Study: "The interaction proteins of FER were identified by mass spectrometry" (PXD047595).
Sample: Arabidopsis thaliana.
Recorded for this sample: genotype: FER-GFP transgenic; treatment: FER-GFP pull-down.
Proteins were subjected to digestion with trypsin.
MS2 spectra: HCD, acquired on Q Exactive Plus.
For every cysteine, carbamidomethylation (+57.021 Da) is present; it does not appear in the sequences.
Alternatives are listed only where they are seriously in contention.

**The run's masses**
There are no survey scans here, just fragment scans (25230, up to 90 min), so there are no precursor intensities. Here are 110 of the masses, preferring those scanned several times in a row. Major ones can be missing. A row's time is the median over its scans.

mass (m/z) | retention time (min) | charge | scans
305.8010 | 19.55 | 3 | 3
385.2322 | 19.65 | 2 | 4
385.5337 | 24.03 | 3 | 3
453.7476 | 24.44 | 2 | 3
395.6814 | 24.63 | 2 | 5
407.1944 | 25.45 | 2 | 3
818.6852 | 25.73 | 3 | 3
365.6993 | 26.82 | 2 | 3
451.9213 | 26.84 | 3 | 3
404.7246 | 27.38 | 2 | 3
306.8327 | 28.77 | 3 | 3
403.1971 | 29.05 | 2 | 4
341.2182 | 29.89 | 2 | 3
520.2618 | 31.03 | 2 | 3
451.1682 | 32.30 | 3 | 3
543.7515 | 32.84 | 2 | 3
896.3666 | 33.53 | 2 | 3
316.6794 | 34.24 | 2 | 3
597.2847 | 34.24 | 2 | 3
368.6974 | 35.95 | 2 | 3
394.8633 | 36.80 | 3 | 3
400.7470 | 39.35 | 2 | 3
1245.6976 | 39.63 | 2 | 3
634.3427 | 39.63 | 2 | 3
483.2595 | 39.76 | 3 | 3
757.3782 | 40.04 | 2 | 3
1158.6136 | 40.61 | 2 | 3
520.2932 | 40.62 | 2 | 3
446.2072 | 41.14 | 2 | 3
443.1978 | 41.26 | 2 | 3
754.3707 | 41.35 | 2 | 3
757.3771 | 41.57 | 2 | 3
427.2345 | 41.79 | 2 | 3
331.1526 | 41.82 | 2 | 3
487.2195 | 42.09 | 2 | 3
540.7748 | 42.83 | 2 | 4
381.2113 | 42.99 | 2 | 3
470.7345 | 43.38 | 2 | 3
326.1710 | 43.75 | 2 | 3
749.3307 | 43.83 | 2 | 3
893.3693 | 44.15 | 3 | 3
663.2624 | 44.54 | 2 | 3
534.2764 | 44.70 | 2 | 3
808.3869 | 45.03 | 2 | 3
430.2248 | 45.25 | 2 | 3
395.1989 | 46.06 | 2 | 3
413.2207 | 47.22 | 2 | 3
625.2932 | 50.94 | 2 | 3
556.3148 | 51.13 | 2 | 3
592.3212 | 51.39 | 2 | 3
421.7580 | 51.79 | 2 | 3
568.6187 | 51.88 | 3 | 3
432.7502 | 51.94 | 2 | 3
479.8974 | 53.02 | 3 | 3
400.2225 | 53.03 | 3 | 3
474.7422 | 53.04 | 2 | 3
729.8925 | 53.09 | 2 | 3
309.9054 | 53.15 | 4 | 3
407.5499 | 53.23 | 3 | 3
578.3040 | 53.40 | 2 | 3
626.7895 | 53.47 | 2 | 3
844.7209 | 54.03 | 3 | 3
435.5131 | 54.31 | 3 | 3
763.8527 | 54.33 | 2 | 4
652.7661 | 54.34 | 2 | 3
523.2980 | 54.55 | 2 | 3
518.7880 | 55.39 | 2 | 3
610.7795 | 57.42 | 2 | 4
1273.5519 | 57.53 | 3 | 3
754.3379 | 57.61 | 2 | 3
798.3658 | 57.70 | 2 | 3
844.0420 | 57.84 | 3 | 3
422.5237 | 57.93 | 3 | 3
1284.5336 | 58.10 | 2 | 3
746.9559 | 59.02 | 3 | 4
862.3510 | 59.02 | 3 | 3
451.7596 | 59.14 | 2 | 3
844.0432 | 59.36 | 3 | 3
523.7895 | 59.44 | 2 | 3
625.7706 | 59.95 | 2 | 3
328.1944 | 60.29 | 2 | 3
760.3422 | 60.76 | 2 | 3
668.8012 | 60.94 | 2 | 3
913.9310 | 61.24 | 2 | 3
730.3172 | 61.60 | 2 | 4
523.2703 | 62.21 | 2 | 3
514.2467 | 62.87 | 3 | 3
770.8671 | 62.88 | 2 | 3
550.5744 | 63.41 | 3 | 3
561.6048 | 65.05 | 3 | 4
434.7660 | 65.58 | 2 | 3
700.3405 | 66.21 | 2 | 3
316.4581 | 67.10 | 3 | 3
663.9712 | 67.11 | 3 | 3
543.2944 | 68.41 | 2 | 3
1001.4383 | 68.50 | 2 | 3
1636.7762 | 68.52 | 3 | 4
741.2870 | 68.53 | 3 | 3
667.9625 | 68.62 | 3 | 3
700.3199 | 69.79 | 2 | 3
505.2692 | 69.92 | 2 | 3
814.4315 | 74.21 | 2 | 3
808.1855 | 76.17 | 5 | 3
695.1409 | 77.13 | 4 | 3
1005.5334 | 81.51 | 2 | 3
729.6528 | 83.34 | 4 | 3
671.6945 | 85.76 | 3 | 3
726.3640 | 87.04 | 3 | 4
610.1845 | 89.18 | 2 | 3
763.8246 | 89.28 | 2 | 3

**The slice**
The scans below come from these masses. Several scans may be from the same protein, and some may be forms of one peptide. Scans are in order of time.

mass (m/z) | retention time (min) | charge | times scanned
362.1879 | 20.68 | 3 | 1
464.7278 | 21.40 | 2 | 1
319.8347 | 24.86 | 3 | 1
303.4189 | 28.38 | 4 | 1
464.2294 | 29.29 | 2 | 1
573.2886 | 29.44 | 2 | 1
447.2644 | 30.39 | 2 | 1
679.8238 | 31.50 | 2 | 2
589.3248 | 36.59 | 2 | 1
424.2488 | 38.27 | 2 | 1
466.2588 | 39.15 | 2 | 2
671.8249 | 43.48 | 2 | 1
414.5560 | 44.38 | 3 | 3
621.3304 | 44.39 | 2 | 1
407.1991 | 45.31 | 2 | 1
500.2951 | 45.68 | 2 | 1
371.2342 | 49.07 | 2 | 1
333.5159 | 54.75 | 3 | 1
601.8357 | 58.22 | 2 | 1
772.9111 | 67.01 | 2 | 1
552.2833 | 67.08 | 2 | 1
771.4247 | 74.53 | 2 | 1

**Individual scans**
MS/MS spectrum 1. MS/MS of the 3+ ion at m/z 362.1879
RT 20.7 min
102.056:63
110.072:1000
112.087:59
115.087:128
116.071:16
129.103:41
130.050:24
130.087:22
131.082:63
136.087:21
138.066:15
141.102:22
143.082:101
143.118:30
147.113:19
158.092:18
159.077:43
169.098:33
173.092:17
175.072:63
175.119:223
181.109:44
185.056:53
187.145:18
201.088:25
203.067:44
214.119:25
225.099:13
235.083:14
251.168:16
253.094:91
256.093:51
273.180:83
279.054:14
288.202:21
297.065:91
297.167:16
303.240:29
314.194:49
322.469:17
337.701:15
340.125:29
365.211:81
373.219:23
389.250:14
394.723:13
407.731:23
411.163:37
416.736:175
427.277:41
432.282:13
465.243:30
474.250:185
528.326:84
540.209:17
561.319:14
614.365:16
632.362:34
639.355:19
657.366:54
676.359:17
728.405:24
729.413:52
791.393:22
Suggested sequence: HDSAETIRR [0.99]
Source protein: ATPase 1, plasma membrane-type (AHA1, P20649) (or a close relative)
Interpreted peaks: imm E (102.056), imm H (110.072), imm R-NH3 (112.087), internal SA-CO (131.082), y1-NH3 (158.092), internal SA (159.077), internal AE-CO (173.092), internal DS-CO (175.072), y1 (175.119), internal DS-H2O (185.056), internal AE (201.088), internal DS (203.067), a2 (225.099), b2-H2O (235.083), b2 (253.094), y4++ (273.180), y2-NH3 (314.194), y5++ (337.701), b3 (340.125), y6++ (373.219), y7-H2O++ (407.731), b4 (411.163), y7++ (416.736), y3-NH3 (427.277), y8-H2O++ (465.243), y8++ (474.250), y4-NH3 (528.326), b5 (540.209), y5-NH3 (657.366), y6-NH3 (728.405)

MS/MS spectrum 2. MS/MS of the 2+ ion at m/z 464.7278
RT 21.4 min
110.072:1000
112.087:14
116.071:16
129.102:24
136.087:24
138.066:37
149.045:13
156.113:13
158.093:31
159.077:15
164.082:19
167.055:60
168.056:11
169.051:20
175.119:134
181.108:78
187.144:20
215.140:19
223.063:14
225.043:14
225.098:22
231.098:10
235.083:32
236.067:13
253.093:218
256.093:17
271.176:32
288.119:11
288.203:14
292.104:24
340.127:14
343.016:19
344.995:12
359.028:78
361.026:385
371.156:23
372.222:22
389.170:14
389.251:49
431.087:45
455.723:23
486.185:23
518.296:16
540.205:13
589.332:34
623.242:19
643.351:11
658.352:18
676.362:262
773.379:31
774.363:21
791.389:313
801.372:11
Relative to scan 1, the neutral mass is about 156.10 Da lighter. Recurring here: scan 1's b2, b3, b5 and y1.
Suggested sequence: HDSAETIR [0.99]
Source protein: ATPase 1, plasma membrane-type (AHA1, P20649) (or a close relative)
Interpreted peaks: imm H (110.072), imm R-NH3 (112.087), y1-NH3 (158.093), internal SA (159.077), y1 (175.119), internal TI-CO (187.144), internal TI (215.140), a2 (225.098), internal ET (231.098), b2-H2O (235.083), b2 (253.093), y2-NH3 (271.176), internal SAE (288.119), y2 (288.203), b3 (340.127), y3-NH3 (372.222), y3 (389.251), precursor-H2O++ (455.723), y4 (518.296), b5 (540.205), y5 (589.332), b6-H2O (623.242), y6-H2O (658.352), y6 (676.362), y7-H2O (773.379), y7-NH3 (774.363), y7 (791.389)

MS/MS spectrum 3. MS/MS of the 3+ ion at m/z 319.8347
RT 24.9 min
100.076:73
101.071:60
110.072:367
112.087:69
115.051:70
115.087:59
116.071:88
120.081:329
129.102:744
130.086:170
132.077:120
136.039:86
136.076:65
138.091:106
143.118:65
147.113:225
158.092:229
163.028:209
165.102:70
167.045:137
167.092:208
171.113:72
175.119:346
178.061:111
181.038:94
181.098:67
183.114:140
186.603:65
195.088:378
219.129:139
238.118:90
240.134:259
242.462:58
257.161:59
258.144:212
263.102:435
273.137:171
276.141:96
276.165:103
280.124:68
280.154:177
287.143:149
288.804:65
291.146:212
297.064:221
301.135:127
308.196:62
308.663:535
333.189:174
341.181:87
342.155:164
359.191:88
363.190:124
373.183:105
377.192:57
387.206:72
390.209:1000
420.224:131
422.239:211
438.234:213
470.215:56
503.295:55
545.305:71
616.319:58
Suggested sequence: NQVGHFQK [0.99]
Source protein: ATPase 1, plasma membrane-type (AHA1, P20649) (or a close relative)
Interpreted peaks: imm Q (101.071), imm H (110.072), imm F (120.081), y1-H2O (129.102), y1-NH3 (130.086), y2++ (138.091), y1 (147.113), y2-H2O (257.161), y2-NH3 (258.144), y4++ (280.154), y5++ (308.663), internal GHF (342.155), y3 (422.239), internal GHFQ (470.215), y5 (616.319)

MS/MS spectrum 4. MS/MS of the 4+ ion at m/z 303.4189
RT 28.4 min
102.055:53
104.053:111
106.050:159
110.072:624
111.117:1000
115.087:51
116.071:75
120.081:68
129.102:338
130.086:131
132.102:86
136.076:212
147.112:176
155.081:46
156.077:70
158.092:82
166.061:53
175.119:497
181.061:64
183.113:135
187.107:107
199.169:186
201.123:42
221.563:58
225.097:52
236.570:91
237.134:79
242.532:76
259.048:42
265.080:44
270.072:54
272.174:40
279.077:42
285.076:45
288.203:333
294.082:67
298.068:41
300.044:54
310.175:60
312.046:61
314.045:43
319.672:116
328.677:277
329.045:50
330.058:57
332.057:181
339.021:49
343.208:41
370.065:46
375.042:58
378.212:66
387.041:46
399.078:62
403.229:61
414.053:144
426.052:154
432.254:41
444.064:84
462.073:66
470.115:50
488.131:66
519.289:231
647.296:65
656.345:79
Suggested sequence: LQDVVHSEKR [0.99]
Source protein: Cyclin-dependent kinase A-1 (CDKA-1, P24100)
Interpreted peaks: imm E (102.055), imm H (110.072), y1-NH3 (158.092), y1 (175.119), y5-H2O++ (319.672), y5++ (328.677), y6++ (378.212), y3 (432.254), y4 (519.289), y5 (656.345)

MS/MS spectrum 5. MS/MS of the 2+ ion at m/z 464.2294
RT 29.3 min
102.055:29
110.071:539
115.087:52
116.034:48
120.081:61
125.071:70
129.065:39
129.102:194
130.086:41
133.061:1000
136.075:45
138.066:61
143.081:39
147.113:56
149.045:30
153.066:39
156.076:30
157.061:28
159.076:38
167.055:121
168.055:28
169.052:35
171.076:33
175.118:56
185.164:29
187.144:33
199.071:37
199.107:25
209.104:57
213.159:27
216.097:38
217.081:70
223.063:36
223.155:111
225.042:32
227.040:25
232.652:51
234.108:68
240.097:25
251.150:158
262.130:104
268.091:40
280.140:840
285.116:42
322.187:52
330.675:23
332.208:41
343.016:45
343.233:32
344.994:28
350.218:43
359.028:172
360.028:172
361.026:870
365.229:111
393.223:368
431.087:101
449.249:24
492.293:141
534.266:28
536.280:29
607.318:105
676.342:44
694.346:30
Suggested sequence: AAHLVDSTN [0.99]
Source protein: ATPase 1, plasma membrane-type (AHA1, P20649) (or a close relative)
Interpreted peaks: imm H (110.071), a2 (115.087), y1-NH3 (116.034), b2-H2O (125.071), y1 (133.061), b2 (143.081), internal LV-CO (185.164), internal AH (209.104), internal LV (213.159), y2-H2O (216.097), y2-NH3 (217.081), internal HL-CO (223.155), y2 (234.108), internal HL (251.150), b3-H2O (262.130), b3 (280.140), internal AHL (322.187), internal HLV (350.218), a4 (365.229), b4 (393.223), b5 (492.293), b6 (607.318), b7-H2O (676.342), b7 (694.346)

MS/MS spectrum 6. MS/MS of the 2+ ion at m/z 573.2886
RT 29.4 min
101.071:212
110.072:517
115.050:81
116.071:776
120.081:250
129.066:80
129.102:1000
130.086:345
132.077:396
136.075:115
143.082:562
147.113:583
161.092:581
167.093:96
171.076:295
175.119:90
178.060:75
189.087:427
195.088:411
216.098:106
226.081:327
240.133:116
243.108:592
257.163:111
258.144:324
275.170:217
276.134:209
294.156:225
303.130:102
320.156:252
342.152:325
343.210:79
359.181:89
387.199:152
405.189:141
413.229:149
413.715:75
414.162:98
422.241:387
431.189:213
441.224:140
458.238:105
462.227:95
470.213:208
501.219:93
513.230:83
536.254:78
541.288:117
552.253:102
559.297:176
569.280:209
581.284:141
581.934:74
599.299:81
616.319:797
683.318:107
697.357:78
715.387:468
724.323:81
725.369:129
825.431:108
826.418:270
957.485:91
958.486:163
Compared with scan 3, this peptide measures about 188.08 Da heavier. Shared peaks include that scan's y1, y3 and y5.
Suggested sequence: STNQVGHFQK [0.99]
Source protein: ATPase 1, plasma membrane-type (AHA1, P20649) (or a close relative)
Interpreted peaks: imm Q (101.071), imm H (110.072), imm F (120.081), y1-H2O (129.102), y1-NH3 (130.086), y1 (147.113), a2 (161.092), internal GH-CO (167.093), b2-H2O (171.076), b2 (189.087), internal GH (195.088), internal TN (216.098), internal NQ (243.108), y2-H2O (257.163), y2-NH3 (258.144), y2 (275.170), internal FQ (276.134), internal VGH (294.156), b3 (303.130), y7-NH3++ (413.715), b4-NH3 (414.162), y3 (422.241), b4 (431.189), internal VGHF (441.224), internal GHFQ (470.213), b5-NH3 (513.230), y4-H2O (541.288), y4 (559.297), y5-NH3 (599.299), y5 (616.319), y6 (715.387), y7-NH3 (826.418), y8 (957.485)

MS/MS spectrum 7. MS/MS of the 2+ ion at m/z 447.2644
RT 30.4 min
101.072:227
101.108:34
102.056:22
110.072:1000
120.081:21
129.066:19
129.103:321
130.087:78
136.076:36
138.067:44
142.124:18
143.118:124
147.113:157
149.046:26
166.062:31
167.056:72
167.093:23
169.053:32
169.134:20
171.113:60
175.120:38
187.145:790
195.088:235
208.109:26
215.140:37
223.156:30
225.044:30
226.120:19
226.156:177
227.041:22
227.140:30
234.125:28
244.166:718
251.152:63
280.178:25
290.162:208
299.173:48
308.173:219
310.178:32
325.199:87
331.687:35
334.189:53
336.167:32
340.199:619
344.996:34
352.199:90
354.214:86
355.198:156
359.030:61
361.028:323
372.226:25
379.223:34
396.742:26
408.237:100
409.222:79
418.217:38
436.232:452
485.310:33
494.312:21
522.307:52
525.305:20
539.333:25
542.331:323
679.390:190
Suggested sequence: TLHGLQPK [0.99]
Source protein: ATPase 1, plasma membrane-type (AHA1, P20649) (or a close relative)
Interpreted peaks: imm Q (101.072), imm K (101.108), imm H (110.072), y1-H2O (129.103), y1-NH3 (130.087), internal GL-CO (143.118), y1 (147.113), internal HG-CO (167.093), internal GL (171.113), a2 (187.145), internal HG (195.088), b2 (215.140), internal LH-CO (223.156), internal QP (226.120), y2-H2O (226.156), y2-NH3 (227.140), y2 (244.166), internal LH (251.152), internal GLQ (299.173), internal LHG (308.173), y6-NH3++ (331.687), b3-H2O (334.189), y6++ (340.199), b3 (352.199), y3-H2O (354.214), y3-NH3 (355.198), y3 (372.226), y7++ (396.742), b4 (409.222), internal HGLQ (436.232), y4 (485.310), a5 (494.312), b5 (522.307), y5-NH3 (525.305), y5 (542.331), y6 (679.390)

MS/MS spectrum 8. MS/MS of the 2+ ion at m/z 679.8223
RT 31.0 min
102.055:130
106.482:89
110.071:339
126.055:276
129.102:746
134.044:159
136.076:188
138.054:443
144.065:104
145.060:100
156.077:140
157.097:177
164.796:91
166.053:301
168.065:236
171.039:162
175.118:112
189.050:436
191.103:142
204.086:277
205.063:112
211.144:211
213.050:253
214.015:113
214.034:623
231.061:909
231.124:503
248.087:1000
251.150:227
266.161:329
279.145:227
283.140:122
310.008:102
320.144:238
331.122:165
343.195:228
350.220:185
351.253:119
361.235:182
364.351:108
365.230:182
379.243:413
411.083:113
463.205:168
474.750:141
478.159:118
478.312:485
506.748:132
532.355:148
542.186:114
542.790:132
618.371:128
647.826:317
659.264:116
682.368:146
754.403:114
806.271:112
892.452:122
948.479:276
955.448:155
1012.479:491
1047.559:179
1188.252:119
Suggested sequence: KHIVGM[Oxidation]TGDGVND [0.99]
Source protein: ATPase 1, plasma membrane-type (AHA1, P20649) (or a close relative)
Interpreted peaks: imm H (110.071), y1 (134.044), y2-NH3 (231.061), y2 (248.087), b2 (266.161), internal TGDG (331.122), internal HIV (350.220), a3 (351.253), b3-H2O (361.235), b3 (379.243), b4 (478.312), b10++ (506.748), b6-CH4SO (618.371), y7-H2O (659.264), b6 (682.368), b10 (1012.479), b11-CH4SO (1047.559)

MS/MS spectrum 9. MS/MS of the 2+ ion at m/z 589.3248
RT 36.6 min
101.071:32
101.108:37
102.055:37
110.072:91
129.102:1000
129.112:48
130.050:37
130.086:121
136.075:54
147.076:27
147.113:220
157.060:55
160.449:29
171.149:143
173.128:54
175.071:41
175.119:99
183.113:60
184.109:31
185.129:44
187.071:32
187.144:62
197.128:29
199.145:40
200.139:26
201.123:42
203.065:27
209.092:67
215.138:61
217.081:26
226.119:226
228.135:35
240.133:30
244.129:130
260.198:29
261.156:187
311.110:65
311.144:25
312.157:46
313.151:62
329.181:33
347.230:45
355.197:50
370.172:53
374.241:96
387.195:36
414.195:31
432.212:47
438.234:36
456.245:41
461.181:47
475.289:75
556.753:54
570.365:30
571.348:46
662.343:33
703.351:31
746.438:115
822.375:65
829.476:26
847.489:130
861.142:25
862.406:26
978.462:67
Suggested sequence: SDKTGTLTLNK [0.99]
Source protein: ATPase 1, plasma membrane-type (AHA1, P20649) (or a close relative)
Interpreted peaks: imm K (101.108), y1-H2O (129.102), y1-NH3 (130.086), y1 (147.113), a2 (175.071), b2 (203.065), y2-NH3 (244.129), y2 (261.156), b3-H2O (313.151), internal TLN (329.181), y3 (374.241), b4-H2O (414.195), b4 (432.212), y4 (475.289), y5-H2O (570.365), y5-NH3 (571.348), b7 (703.351), y7 (746.438), y8-H2O (829.476), y8 (847.489)

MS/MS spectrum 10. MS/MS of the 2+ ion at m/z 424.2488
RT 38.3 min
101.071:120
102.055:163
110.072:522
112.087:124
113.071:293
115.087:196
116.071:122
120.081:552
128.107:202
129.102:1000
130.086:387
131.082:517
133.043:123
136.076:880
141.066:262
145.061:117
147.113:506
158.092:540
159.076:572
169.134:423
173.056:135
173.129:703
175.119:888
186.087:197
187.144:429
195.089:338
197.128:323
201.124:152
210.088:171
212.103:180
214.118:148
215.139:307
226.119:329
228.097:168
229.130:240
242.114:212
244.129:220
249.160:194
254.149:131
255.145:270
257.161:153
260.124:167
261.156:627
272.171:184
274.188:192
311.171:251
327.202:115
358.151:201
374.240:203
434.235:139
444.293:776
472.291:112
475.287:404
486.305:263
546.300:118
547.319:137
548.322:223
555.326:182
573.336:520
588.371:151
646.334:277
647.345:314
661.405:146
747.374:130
Relative to scan 9, the neutral mass is about 330.15 Da lighter. Shared peaks include scan 9's y1, y2, y3 and y4.
Suggested sequence: TGTLTLNK [0.99]
Source protein: ATPase 1, plasma membrane-type (AHA1, P20649) (or a close relative)
Interpreted peaks: y1-H2O (129.102), y1-NH3 (130.086), a2 (131.082), b2-H2O (141.066), y1 (147.113), b2 (159.076), b3-H2O (242.114), y2-NH3 (244.129), b3 (260.124), y2 (261.156), y3 (374.240), y4 (475.287), y5 (588.371)

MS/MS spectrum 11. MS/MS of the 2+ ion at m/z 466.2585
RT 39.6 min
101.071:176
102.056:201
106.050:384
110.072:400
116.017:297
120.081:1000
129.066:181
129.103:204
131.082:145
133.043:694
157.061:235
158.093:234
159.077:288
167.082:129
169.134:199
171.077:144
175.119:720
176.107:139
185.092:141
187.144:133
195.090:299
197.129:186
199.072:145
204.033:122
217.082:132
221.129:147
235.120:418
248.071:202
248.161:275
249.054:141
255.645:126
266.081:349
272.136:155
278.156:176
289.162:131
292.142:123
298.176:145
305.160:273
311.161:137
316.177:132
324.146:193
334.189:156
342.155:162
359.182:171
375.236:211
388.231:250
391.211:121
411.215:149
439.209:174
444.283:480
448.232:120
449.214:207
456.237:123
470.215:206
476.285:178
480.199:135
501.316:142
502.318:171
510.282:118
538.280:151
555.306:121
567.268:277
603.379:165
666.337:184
Suggested sequence: TGESLPVTK [0.25]; alternatively TGESIPVTK [0.05]
Source protein: ATPase 1, plasma membrane-type (AHA1, P20649) (or a close relative), if the peptide is right
Interpreted peaks for the leading candidate: imm E (102.056), y1-H2O (129.103), a2 (131.082), b2 (159.077), y2 (248.161), y4 (444.283), b6-H2O (567.268), b7-H2O (666.337)

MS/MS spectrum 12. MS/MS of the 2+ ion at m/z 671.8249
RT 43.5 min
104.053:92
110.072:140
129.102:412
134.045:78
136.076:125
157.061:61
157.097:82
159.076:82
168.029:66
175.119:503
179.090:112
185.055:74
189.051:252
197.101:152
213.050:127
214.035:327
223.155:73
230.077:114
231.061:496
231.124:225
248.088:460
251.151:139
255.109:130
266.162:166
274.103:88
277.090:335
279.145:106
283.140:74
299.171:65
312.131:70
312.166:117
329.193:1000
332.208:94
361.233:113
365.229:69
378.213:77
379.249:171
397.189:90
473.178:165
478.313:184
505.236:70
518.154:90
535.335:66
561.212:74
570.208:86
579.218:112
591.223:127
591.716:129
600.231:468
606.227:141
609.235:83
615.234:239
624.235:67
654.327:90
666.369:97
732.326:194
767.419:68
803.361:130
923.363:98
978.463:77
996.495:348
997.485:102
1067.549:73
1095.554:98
Compared with scan 8, the neutral mass is about 15.99 Da lighter. The peaks in common include scan 8's b2, b3, b4, y1 and y2. Moved by the same mass: scan 8's b6 to 666.369, b10 to 996.495.
Suggested sequence: KHIVGMTGDGVND [0.99]
Source protein: ATPase 1, plasma membrane-type (AHA1, P20649) (or a close relative)
Interpreted peaks: imm M (104.053), imm H (110.072), y1 (134.045), y2-H2O (230.077), y2-NH3 (231.061), y2 (248.088), b2 (266.162), internal TGD (274.103), b3-H2O (361.233), b3 (379.249), b4 (478.313), b5 (535.335), b6 (666.369), b7 (767.419), b10 (996.495), b11 (1095.554)

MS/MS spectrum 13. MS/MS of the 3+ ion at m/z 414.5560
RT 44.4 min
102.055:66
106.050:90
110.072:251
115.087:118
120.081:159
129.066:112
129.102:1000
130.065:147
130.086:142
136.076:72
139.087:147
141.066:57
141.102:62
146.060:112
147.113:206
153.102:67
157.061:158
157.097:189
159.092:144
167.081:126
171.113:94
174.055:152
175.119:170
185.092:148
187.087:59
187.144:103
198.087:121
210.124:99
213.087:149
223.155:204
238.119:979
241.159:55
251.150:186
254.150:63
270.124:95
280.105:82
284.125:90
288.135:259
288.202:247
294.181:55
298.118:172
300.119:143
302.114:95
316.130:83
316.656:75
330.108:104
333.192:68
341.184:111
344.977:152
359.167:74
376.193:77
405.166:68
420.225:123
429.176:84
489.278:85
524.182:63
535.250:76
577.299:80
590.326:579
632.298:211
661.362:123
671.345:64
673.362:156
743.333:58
Suggested sequence: VKPSPTPDSWK [0.90]
Source protein: ATPase 1, plasma membrane-type (AHA1, P20649) (or a close relative)
Interpreted peaks: y1-H2O (129.102), y1-NH3 (130.086), y1 (147.113), imm W (159.092), y5++ (316.656), y2 (333.192), y3 (420.225), y4 (535.250), y5 (632.298)

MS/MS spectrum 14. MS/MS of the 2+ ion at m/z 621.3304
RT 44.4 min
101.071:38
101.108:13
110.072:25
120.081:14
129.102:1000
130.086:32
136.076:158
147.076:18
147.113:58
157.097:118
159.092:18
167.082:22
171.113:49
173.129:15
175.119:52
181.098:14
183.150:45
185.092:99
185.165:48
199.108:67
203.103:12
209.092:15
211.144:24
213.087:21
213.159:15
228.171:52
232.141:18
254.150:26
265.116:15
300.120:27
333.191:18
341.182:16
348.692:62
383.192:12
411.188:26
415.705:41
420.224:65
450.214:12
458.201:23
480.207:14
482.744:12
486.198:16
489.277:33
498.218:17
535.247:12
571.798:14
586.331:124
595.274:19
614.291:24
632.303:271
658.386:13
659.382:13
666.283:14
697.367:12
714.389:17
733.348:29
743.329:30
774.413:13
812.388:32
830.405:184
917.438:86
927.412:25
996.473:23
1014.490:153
Same neutral mass as scan 13, in a different charge state and at about the same time. The peaks in common include that scan's y1, y2, y3, y4 and y5.
Suggested sequence: VKPSPTPDSWK [0.99]
Source protein: ATPase 1, plasma membrane-type (AHA1, P20649) (or a close relative)
Interpreted peaks: imm K (101.108), y1-H2O (129.102), y1-NH3 (130.086), y1 (147.113), imm W (159.092), b2-NH3 (211.144), b2 (228.171), internal PDS (300.120), y2 (333.191), internal PSPT (383.192), internal PTPD (411.188), y7++ (415.705), y3 (420.224), y8-H2O++ (450.214), internal PDSW (486.198), internal PTPDS (498.218), y4 (535.247), y10++ (571.798), internal PSPTPD (595.274), y5-H2O (614.291), y5 (632.303), y6 (733.348), y7-H2O (812.388), y7 (830.405), y8 (917.438), y9-H2O (996.473), y9 (1014.490)

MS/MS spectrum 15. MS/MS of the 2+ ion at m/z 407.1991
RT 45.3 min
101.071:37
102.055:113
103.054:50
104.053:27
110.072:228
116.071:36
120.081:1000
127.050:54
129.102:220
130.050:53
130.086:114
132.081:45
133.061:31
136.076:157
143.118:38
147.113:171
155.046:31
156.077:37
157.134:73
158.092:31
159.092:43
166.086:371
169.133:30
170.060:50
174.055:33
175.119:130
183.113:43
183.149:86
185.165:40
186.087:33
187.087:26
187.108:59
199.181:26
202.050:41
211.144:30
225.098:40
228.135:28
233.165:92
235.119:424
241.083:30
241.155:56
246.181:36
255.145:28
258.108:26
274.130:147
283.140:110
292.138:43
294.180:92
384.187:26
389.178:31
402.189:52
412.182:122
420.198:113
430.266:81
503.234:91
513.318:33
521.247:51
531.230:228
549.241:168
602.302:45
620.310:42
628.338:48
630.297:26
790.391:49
Suggested sequence: HPGQEVF [0.95]
Source protein: ATPase 1, plasma membrane-type (AHA1, P20649) (or a close relative)
Interpreted peaks: imm Q (101.071), imm E (102.055), imm H (110.072), imm F (120.081), internal GQ-CO (158.092), y1 (166.086), internal GQ (186.087), b2 (235.119), internal QE (258.108), b3-H2O (274.130), internal PGQ (283.140), b3 (292.138), b4-H2O (402.189), internal PGQE (412.182), b4 (420.198), a5 (521.247), b5-H2O (531.230), b5 (549.241), b6-H2O (630.297)

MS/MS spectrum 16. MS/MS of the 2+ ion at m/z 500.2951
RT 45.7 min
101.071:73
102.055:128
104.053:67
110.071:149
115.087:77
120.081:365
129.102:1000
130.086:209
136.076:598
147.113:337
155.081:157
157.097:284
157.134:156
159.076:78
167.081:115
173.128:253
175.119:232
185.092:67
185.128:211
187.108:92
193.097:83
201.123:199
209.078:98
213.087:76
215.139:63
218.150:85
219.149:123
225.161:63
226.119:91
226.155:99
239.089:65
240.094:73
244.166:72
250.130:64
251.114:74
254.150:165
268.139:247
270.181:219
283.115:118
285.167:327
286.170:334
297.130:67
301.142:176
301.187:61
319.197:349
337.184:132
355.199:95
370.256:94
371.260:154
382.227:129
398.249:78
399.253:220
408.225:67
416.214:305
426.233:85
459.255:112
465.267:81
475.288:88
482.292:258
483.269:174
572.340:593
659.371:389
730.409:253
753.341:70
Suggested sequence: GVIASPGVTAK [0.99]
Source protein: Vesicle-associated protein 1-1 (PVA11, Q8VZ95)
Interpreted peaks: a2 (129.102), y1-NH3 (130.086), y1 (147.113), b2 (157.097), y2-NH3 (201.123), y2 (218.150), internal PGV (254.150), b3 (270.181), y3-H2O (301.187), y3 (319.197), internal PGVT (355.199), internal PGVTA (426.233), y5 (475.288), y6 (572.340), y7 (659.371), y8 (730.409)

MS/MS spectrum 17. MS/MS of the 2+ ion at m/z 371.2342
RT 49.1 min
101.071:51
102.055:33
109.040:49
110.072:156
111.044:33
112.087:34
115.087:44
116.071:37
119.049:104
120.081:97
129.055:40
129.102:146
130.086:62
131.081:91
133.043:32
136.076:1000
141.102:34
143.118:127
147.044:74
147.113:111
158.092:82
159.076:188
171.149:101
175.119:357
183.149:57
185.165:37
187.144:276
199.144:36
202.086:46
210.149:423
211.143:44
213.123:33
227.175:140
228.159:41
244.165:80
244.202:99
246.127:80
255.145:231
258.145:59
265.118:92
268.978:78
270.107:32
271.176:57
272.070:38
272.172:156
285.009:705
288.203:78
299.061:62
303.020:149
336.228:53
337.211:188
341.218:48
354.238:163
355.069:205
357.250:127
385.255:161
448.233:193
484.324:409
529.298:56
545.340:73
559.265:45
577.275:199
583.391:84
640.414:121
Suggested sequence: TGVVLPR [0.99]
Source protein: Vesicle-associated protein 1-1 (PVA11, Q8VZ95)
Interpreted peaks: imm R-NH3 (112.087), a2 (131.081), y1-NH3 (158.092), b2 (159.076), y1 (175.119), y2-NH3 (255.145), b3 (258.145), y2 (272.172), y3 (385.255), y4 (484.324), y5 (583.391), y6 (640.414)

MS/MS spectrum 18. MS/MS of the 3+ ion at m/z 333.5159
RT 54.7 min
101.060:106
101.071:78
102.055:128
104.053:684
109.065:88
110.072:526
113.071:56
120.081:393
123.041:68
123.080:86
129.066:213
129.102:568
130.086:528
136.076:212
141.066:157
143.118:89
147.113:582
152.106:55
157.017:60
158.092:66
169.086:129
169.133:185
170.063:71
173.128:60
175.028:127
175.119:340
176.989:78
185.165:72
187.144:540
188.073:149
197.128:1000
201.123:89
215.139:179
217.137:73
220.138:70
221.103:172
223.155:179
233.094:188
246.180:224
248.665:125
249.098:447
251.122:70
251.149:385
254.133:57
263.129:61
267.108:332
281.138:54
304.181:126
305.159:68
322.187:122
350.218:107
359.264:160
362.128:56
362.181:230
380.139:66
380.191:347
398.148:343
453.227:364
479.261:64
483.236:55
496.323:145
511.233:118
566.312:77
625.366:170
Suggested sequence: ELMEHLVK [0.99]
Source protein: Probable phosphoglucomutase, cytoplasmic 1 (At1g23190, O49299)
Interpreted peaks: a1 (102.055), imm M (104.053), imm H (110.072), y1-H2O (129.102), y1-NH3 (130.086), y1 (147.113), a2 (215.139), y2 (246.180), y4++ (248.665), y5-H2O++ (304.181), internal HLV (350.218), y3 (359.264), internal EHL-H2O (362.181), internal MEH-H2O (380.139), internal EHL (380.191), internal MEH (398.148), internal EHLV (479.261), y4 (496.323), internal LMEH (511.233), y5 (625.366)

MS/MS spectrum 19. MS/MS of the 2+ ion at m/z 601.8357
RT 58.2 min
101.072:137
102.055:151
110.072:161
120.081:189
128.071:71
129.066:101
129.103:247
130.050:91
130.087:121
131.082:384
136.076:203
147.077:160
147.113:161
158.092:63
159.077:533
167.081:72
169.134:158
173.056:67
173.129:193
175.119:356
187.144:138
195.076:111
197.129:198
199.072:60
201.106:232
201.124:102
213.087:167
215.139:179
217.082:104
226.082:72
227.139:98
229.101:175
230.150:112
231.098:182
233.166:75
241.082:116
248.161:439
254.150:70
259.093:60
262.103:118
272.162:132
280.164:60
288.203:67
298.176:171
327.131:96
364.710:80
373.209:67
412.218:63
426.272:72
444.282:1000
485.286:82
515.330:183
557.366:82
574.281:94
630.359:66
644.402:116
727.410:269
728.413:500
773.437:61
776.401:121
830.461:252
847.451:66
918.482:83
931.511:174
Suggested sequence: SALTGESLPVTK [0.99]
Source protein: ATPase 1, plasma membrane-type (AHA1, P20649) (or a close relative)
Interpreted peaks: imm E (102.055), y1-H2O (129.103), y1-NH3 (130.087), a2 (131.082), y1 (147.113), b2 (159.077), y2-H2O (230.150), y2 (248.161), b3-H2O (254.150), b3 (272.162), internal SLP-H2O (280.164), internal SLP (298.176), b4 (373.209), b5-H2O (412.218), y4-H2O (426.272), y4 (444.282), y5 (557.366), y6 (644.402), y7 (773.437), y8 (830.461), y9 (931.511)

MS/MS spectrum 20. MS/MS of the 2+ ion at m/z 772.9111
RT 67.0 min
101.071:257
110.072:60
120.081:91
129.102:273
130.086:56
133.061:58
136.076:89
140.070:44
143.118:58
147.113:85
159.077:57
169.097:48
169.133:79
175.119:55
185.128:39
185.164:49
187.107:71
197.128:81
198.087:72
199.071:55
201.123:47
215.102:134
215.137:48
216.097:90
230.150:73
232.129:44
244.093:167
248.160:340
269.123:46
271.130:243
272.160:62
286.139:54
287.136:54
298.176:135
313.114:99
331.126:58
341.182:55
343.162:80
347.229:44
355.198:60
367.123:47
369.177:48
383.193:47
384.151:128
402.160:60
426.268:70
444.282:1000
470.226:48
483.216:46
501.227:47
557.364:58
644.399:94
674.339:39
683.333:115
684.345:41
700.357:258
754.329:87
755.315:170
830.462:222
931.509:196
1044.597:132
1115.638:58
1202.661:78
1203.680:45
Relative to scan 19, the neutral mass is about 342.15 Da heavier. Shared peaks include scan 19's y1, y2, y4, y5, y6, y8 and y9. Moved by the same mass: scan 19's b2 to 501.227 (b5 here).
Suggested sequence: VDQSALTGESLPVTK [0.99]
Source protein: ATPase 1, plasma membrane-type (AHA1, P20649) (or a close relative)
Interpreted peaks: imm Q (101.071), y1-H2O (129.102), y1-NH3 (130.086), y1 (147.113), internal SA (159.077), internal PV-CO (169.133), internal AL (185.128), a2 (187.107), internal PV (197.128), internal QS-H2O (198.087), internal SL (201.123), b2 (215.102), internal LT (215.137), internal QS (216.097), y2-H2O (230.150), internal DQ (244.093), y2 (248.160), internal QSA-H2O (269.123), internal SAL (272.160), internal QSA (287.136), internal SLP (298.176), internal DQS-H2O (313.114), internal DQS (331.126), b3 (343.162), y3 (347.229), internal DQSA (402.160), y4-H2O (426.268), y4 (444.282), b5-H2O (483.216), b5 (501.227), y5 (557.364), y6 (644.399), y8 (830.462), y9 (931.509), y10 (1044.597), y11 (1115.638), y12 (1202.661)

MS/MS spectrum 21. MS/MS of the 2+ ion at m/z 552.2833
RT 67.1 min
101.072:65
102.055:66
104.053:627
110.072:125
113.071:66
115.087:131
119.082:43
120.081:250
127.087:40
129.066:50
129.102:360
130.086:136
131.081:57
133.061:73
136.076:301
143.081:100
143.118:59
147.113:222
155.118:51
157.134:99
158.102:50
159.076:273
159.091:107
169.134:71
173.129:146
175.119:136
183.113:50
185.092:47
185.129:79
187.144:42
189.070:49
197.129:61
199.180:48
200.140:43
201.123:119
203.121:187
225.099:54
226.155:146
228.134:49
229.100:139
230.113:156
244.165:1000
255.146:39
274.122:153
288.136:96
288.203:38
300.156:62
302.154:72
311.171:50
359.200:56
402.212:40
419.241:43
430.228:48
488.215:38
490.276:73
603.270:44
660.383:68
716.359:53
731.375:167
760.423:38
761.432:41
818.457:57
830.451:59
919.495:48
Suggested sequence: AAMVGMLADPK [0.99]
Source protein: ATPase 1, plasma membrane-type (AHA1, P20649) (or a close relative)
Interpreted peaks: imm M (104.053), a2 (115.087), y1-H2O (129.102), y1-NH3 (130.086), b2 (143.081), y1 (147.113), y2-H2O (226.155), y2 (244.165), b3 (274.122), internal MVG (288.136), internal LAD (300.156), internal AMV (302.154), y4 (430.228), y7 (731.375), y8 (830.451)

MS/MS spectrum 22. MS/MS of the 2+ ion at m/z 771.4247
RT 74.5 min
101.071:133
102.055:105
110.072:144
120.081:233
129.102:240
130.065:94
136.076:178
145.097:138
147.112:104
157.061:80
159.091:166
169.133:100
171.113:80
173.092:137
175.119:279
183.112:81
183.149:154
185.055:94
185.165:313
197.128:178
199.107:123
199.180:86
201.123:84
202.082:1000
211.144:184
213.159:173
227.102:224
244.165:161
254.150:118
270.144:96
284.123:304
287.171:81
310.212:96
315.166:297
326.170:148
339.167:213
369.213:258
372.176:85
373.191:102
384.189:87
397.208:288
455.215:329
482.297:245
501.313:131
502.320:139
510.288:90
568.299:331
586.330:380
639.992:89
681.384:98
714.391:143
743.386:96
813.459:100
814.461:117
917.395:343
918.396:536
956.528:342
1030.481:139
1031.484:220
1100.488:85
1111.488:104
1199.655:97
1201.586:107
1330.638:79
Suggested sequence: SNIASIPVEELIEK [0.75]
Source protein: ATPase 1, plasma membrane-type (AHA1, P20649), if the peptide is right
Interpreted peaks: imm E (102.055), y1-H2O (129.102), y1 (147.112), b2-NH3 (185.055), b2 (202.082), a3 (287.171), internal IPV (310.212), b3 (315.166), internal PVE (326.170), internal ASIP (369.213), internal EEL (372.176), internal PVEE (455.215), y4 (502.320), internal PVEEL (568.299), internal PVEELI (681.384), y6-NH3 (743.386), y8 (956.528)

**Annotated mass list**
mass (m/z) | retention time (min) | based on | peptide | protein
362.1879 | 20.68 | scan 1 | HDSAETIRR | AHA1 (or a close relative)
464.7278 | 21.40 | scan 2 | HDSAETIR | AHA1 (or a close relative)
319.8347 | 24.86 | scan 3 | NQVGHFQK | AHA1 (or a close relative)
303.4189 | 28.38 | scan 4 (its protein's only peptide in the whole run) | LQDVVHSEKR | CDKA-1 (rests on one peptide)
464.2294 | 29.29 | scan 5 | AAHLVDSTN | AHA1 (or a close relative)
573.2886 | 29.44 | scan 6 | STNQVGHFQK | AHA1 (or a close relative)
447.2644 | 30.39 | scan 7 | TLHGLQPK | AHA1 (or a close relative)
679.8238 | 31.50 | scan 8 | KHIVGM[Oxidation]TGDGVND | AHA1 (or a close relative)
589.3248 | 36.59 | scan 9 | SDKTGTLTLNK | AHA1 (or a close relative)
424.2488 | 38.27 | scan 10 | TGTLTLNK | AHA1 (or a close relative)
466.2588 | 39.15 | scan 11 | TGESLPVTK (only a guess) | AHA1 (or a close relative), if the peptide is right
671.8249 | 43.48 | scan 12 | KHIVGMTGDGVND | AHA1 (or a close relative)
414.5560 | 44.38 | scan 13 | VKPSPTPDSWK | AHA1 (or a close relative)
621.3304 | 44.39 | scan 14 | VKPSPTPDSWK | AHA1 (or a close relative)
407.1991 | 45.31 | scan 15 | HPGQEVF | AHA1 (or a close relative)
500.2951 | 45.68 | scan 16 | GVIASPGVTAK | PVA11
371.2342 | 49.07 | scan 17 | TGVVLPR | PVA11
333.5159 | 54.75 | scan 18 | ELMEHLVK | At1g23190
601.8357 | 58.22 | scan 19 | SALTGESLPVTK | AHA1 (or a close relative)
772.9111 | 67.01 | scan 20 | VDQSALTGESLPVTK | AHA1 (or a close relative)
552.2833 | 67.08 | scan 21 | AAMVGMLADPK | AHA1 (or a close relative)
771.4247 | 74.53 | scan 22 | SNIASIPVEELIEK (uncertain) | AHA1, if the peptide is right

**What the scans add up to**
- Scans 1, 2, 3, 5, 6, 7, 8, 9, 10, 12, 13, 14, 15, 19, 20 and 21: 14 peptides of ATPase 1, plasma membrane-type (AHA1, P20649). These scans cover residues 176-197, 223-238, 328-338, 376-386, 491-499, 580-592, 695-705 and 881-888 of its 949 residues. Each could also come from a close relative. Scans 11 and 22 may belong here too.
- Scans 16 and 17: 2 peptides of Vesicle-associated protein 1-1 (PVA11, Q8VZ95). These scans cover residues 72-78 and 107-117 of its 256 residues.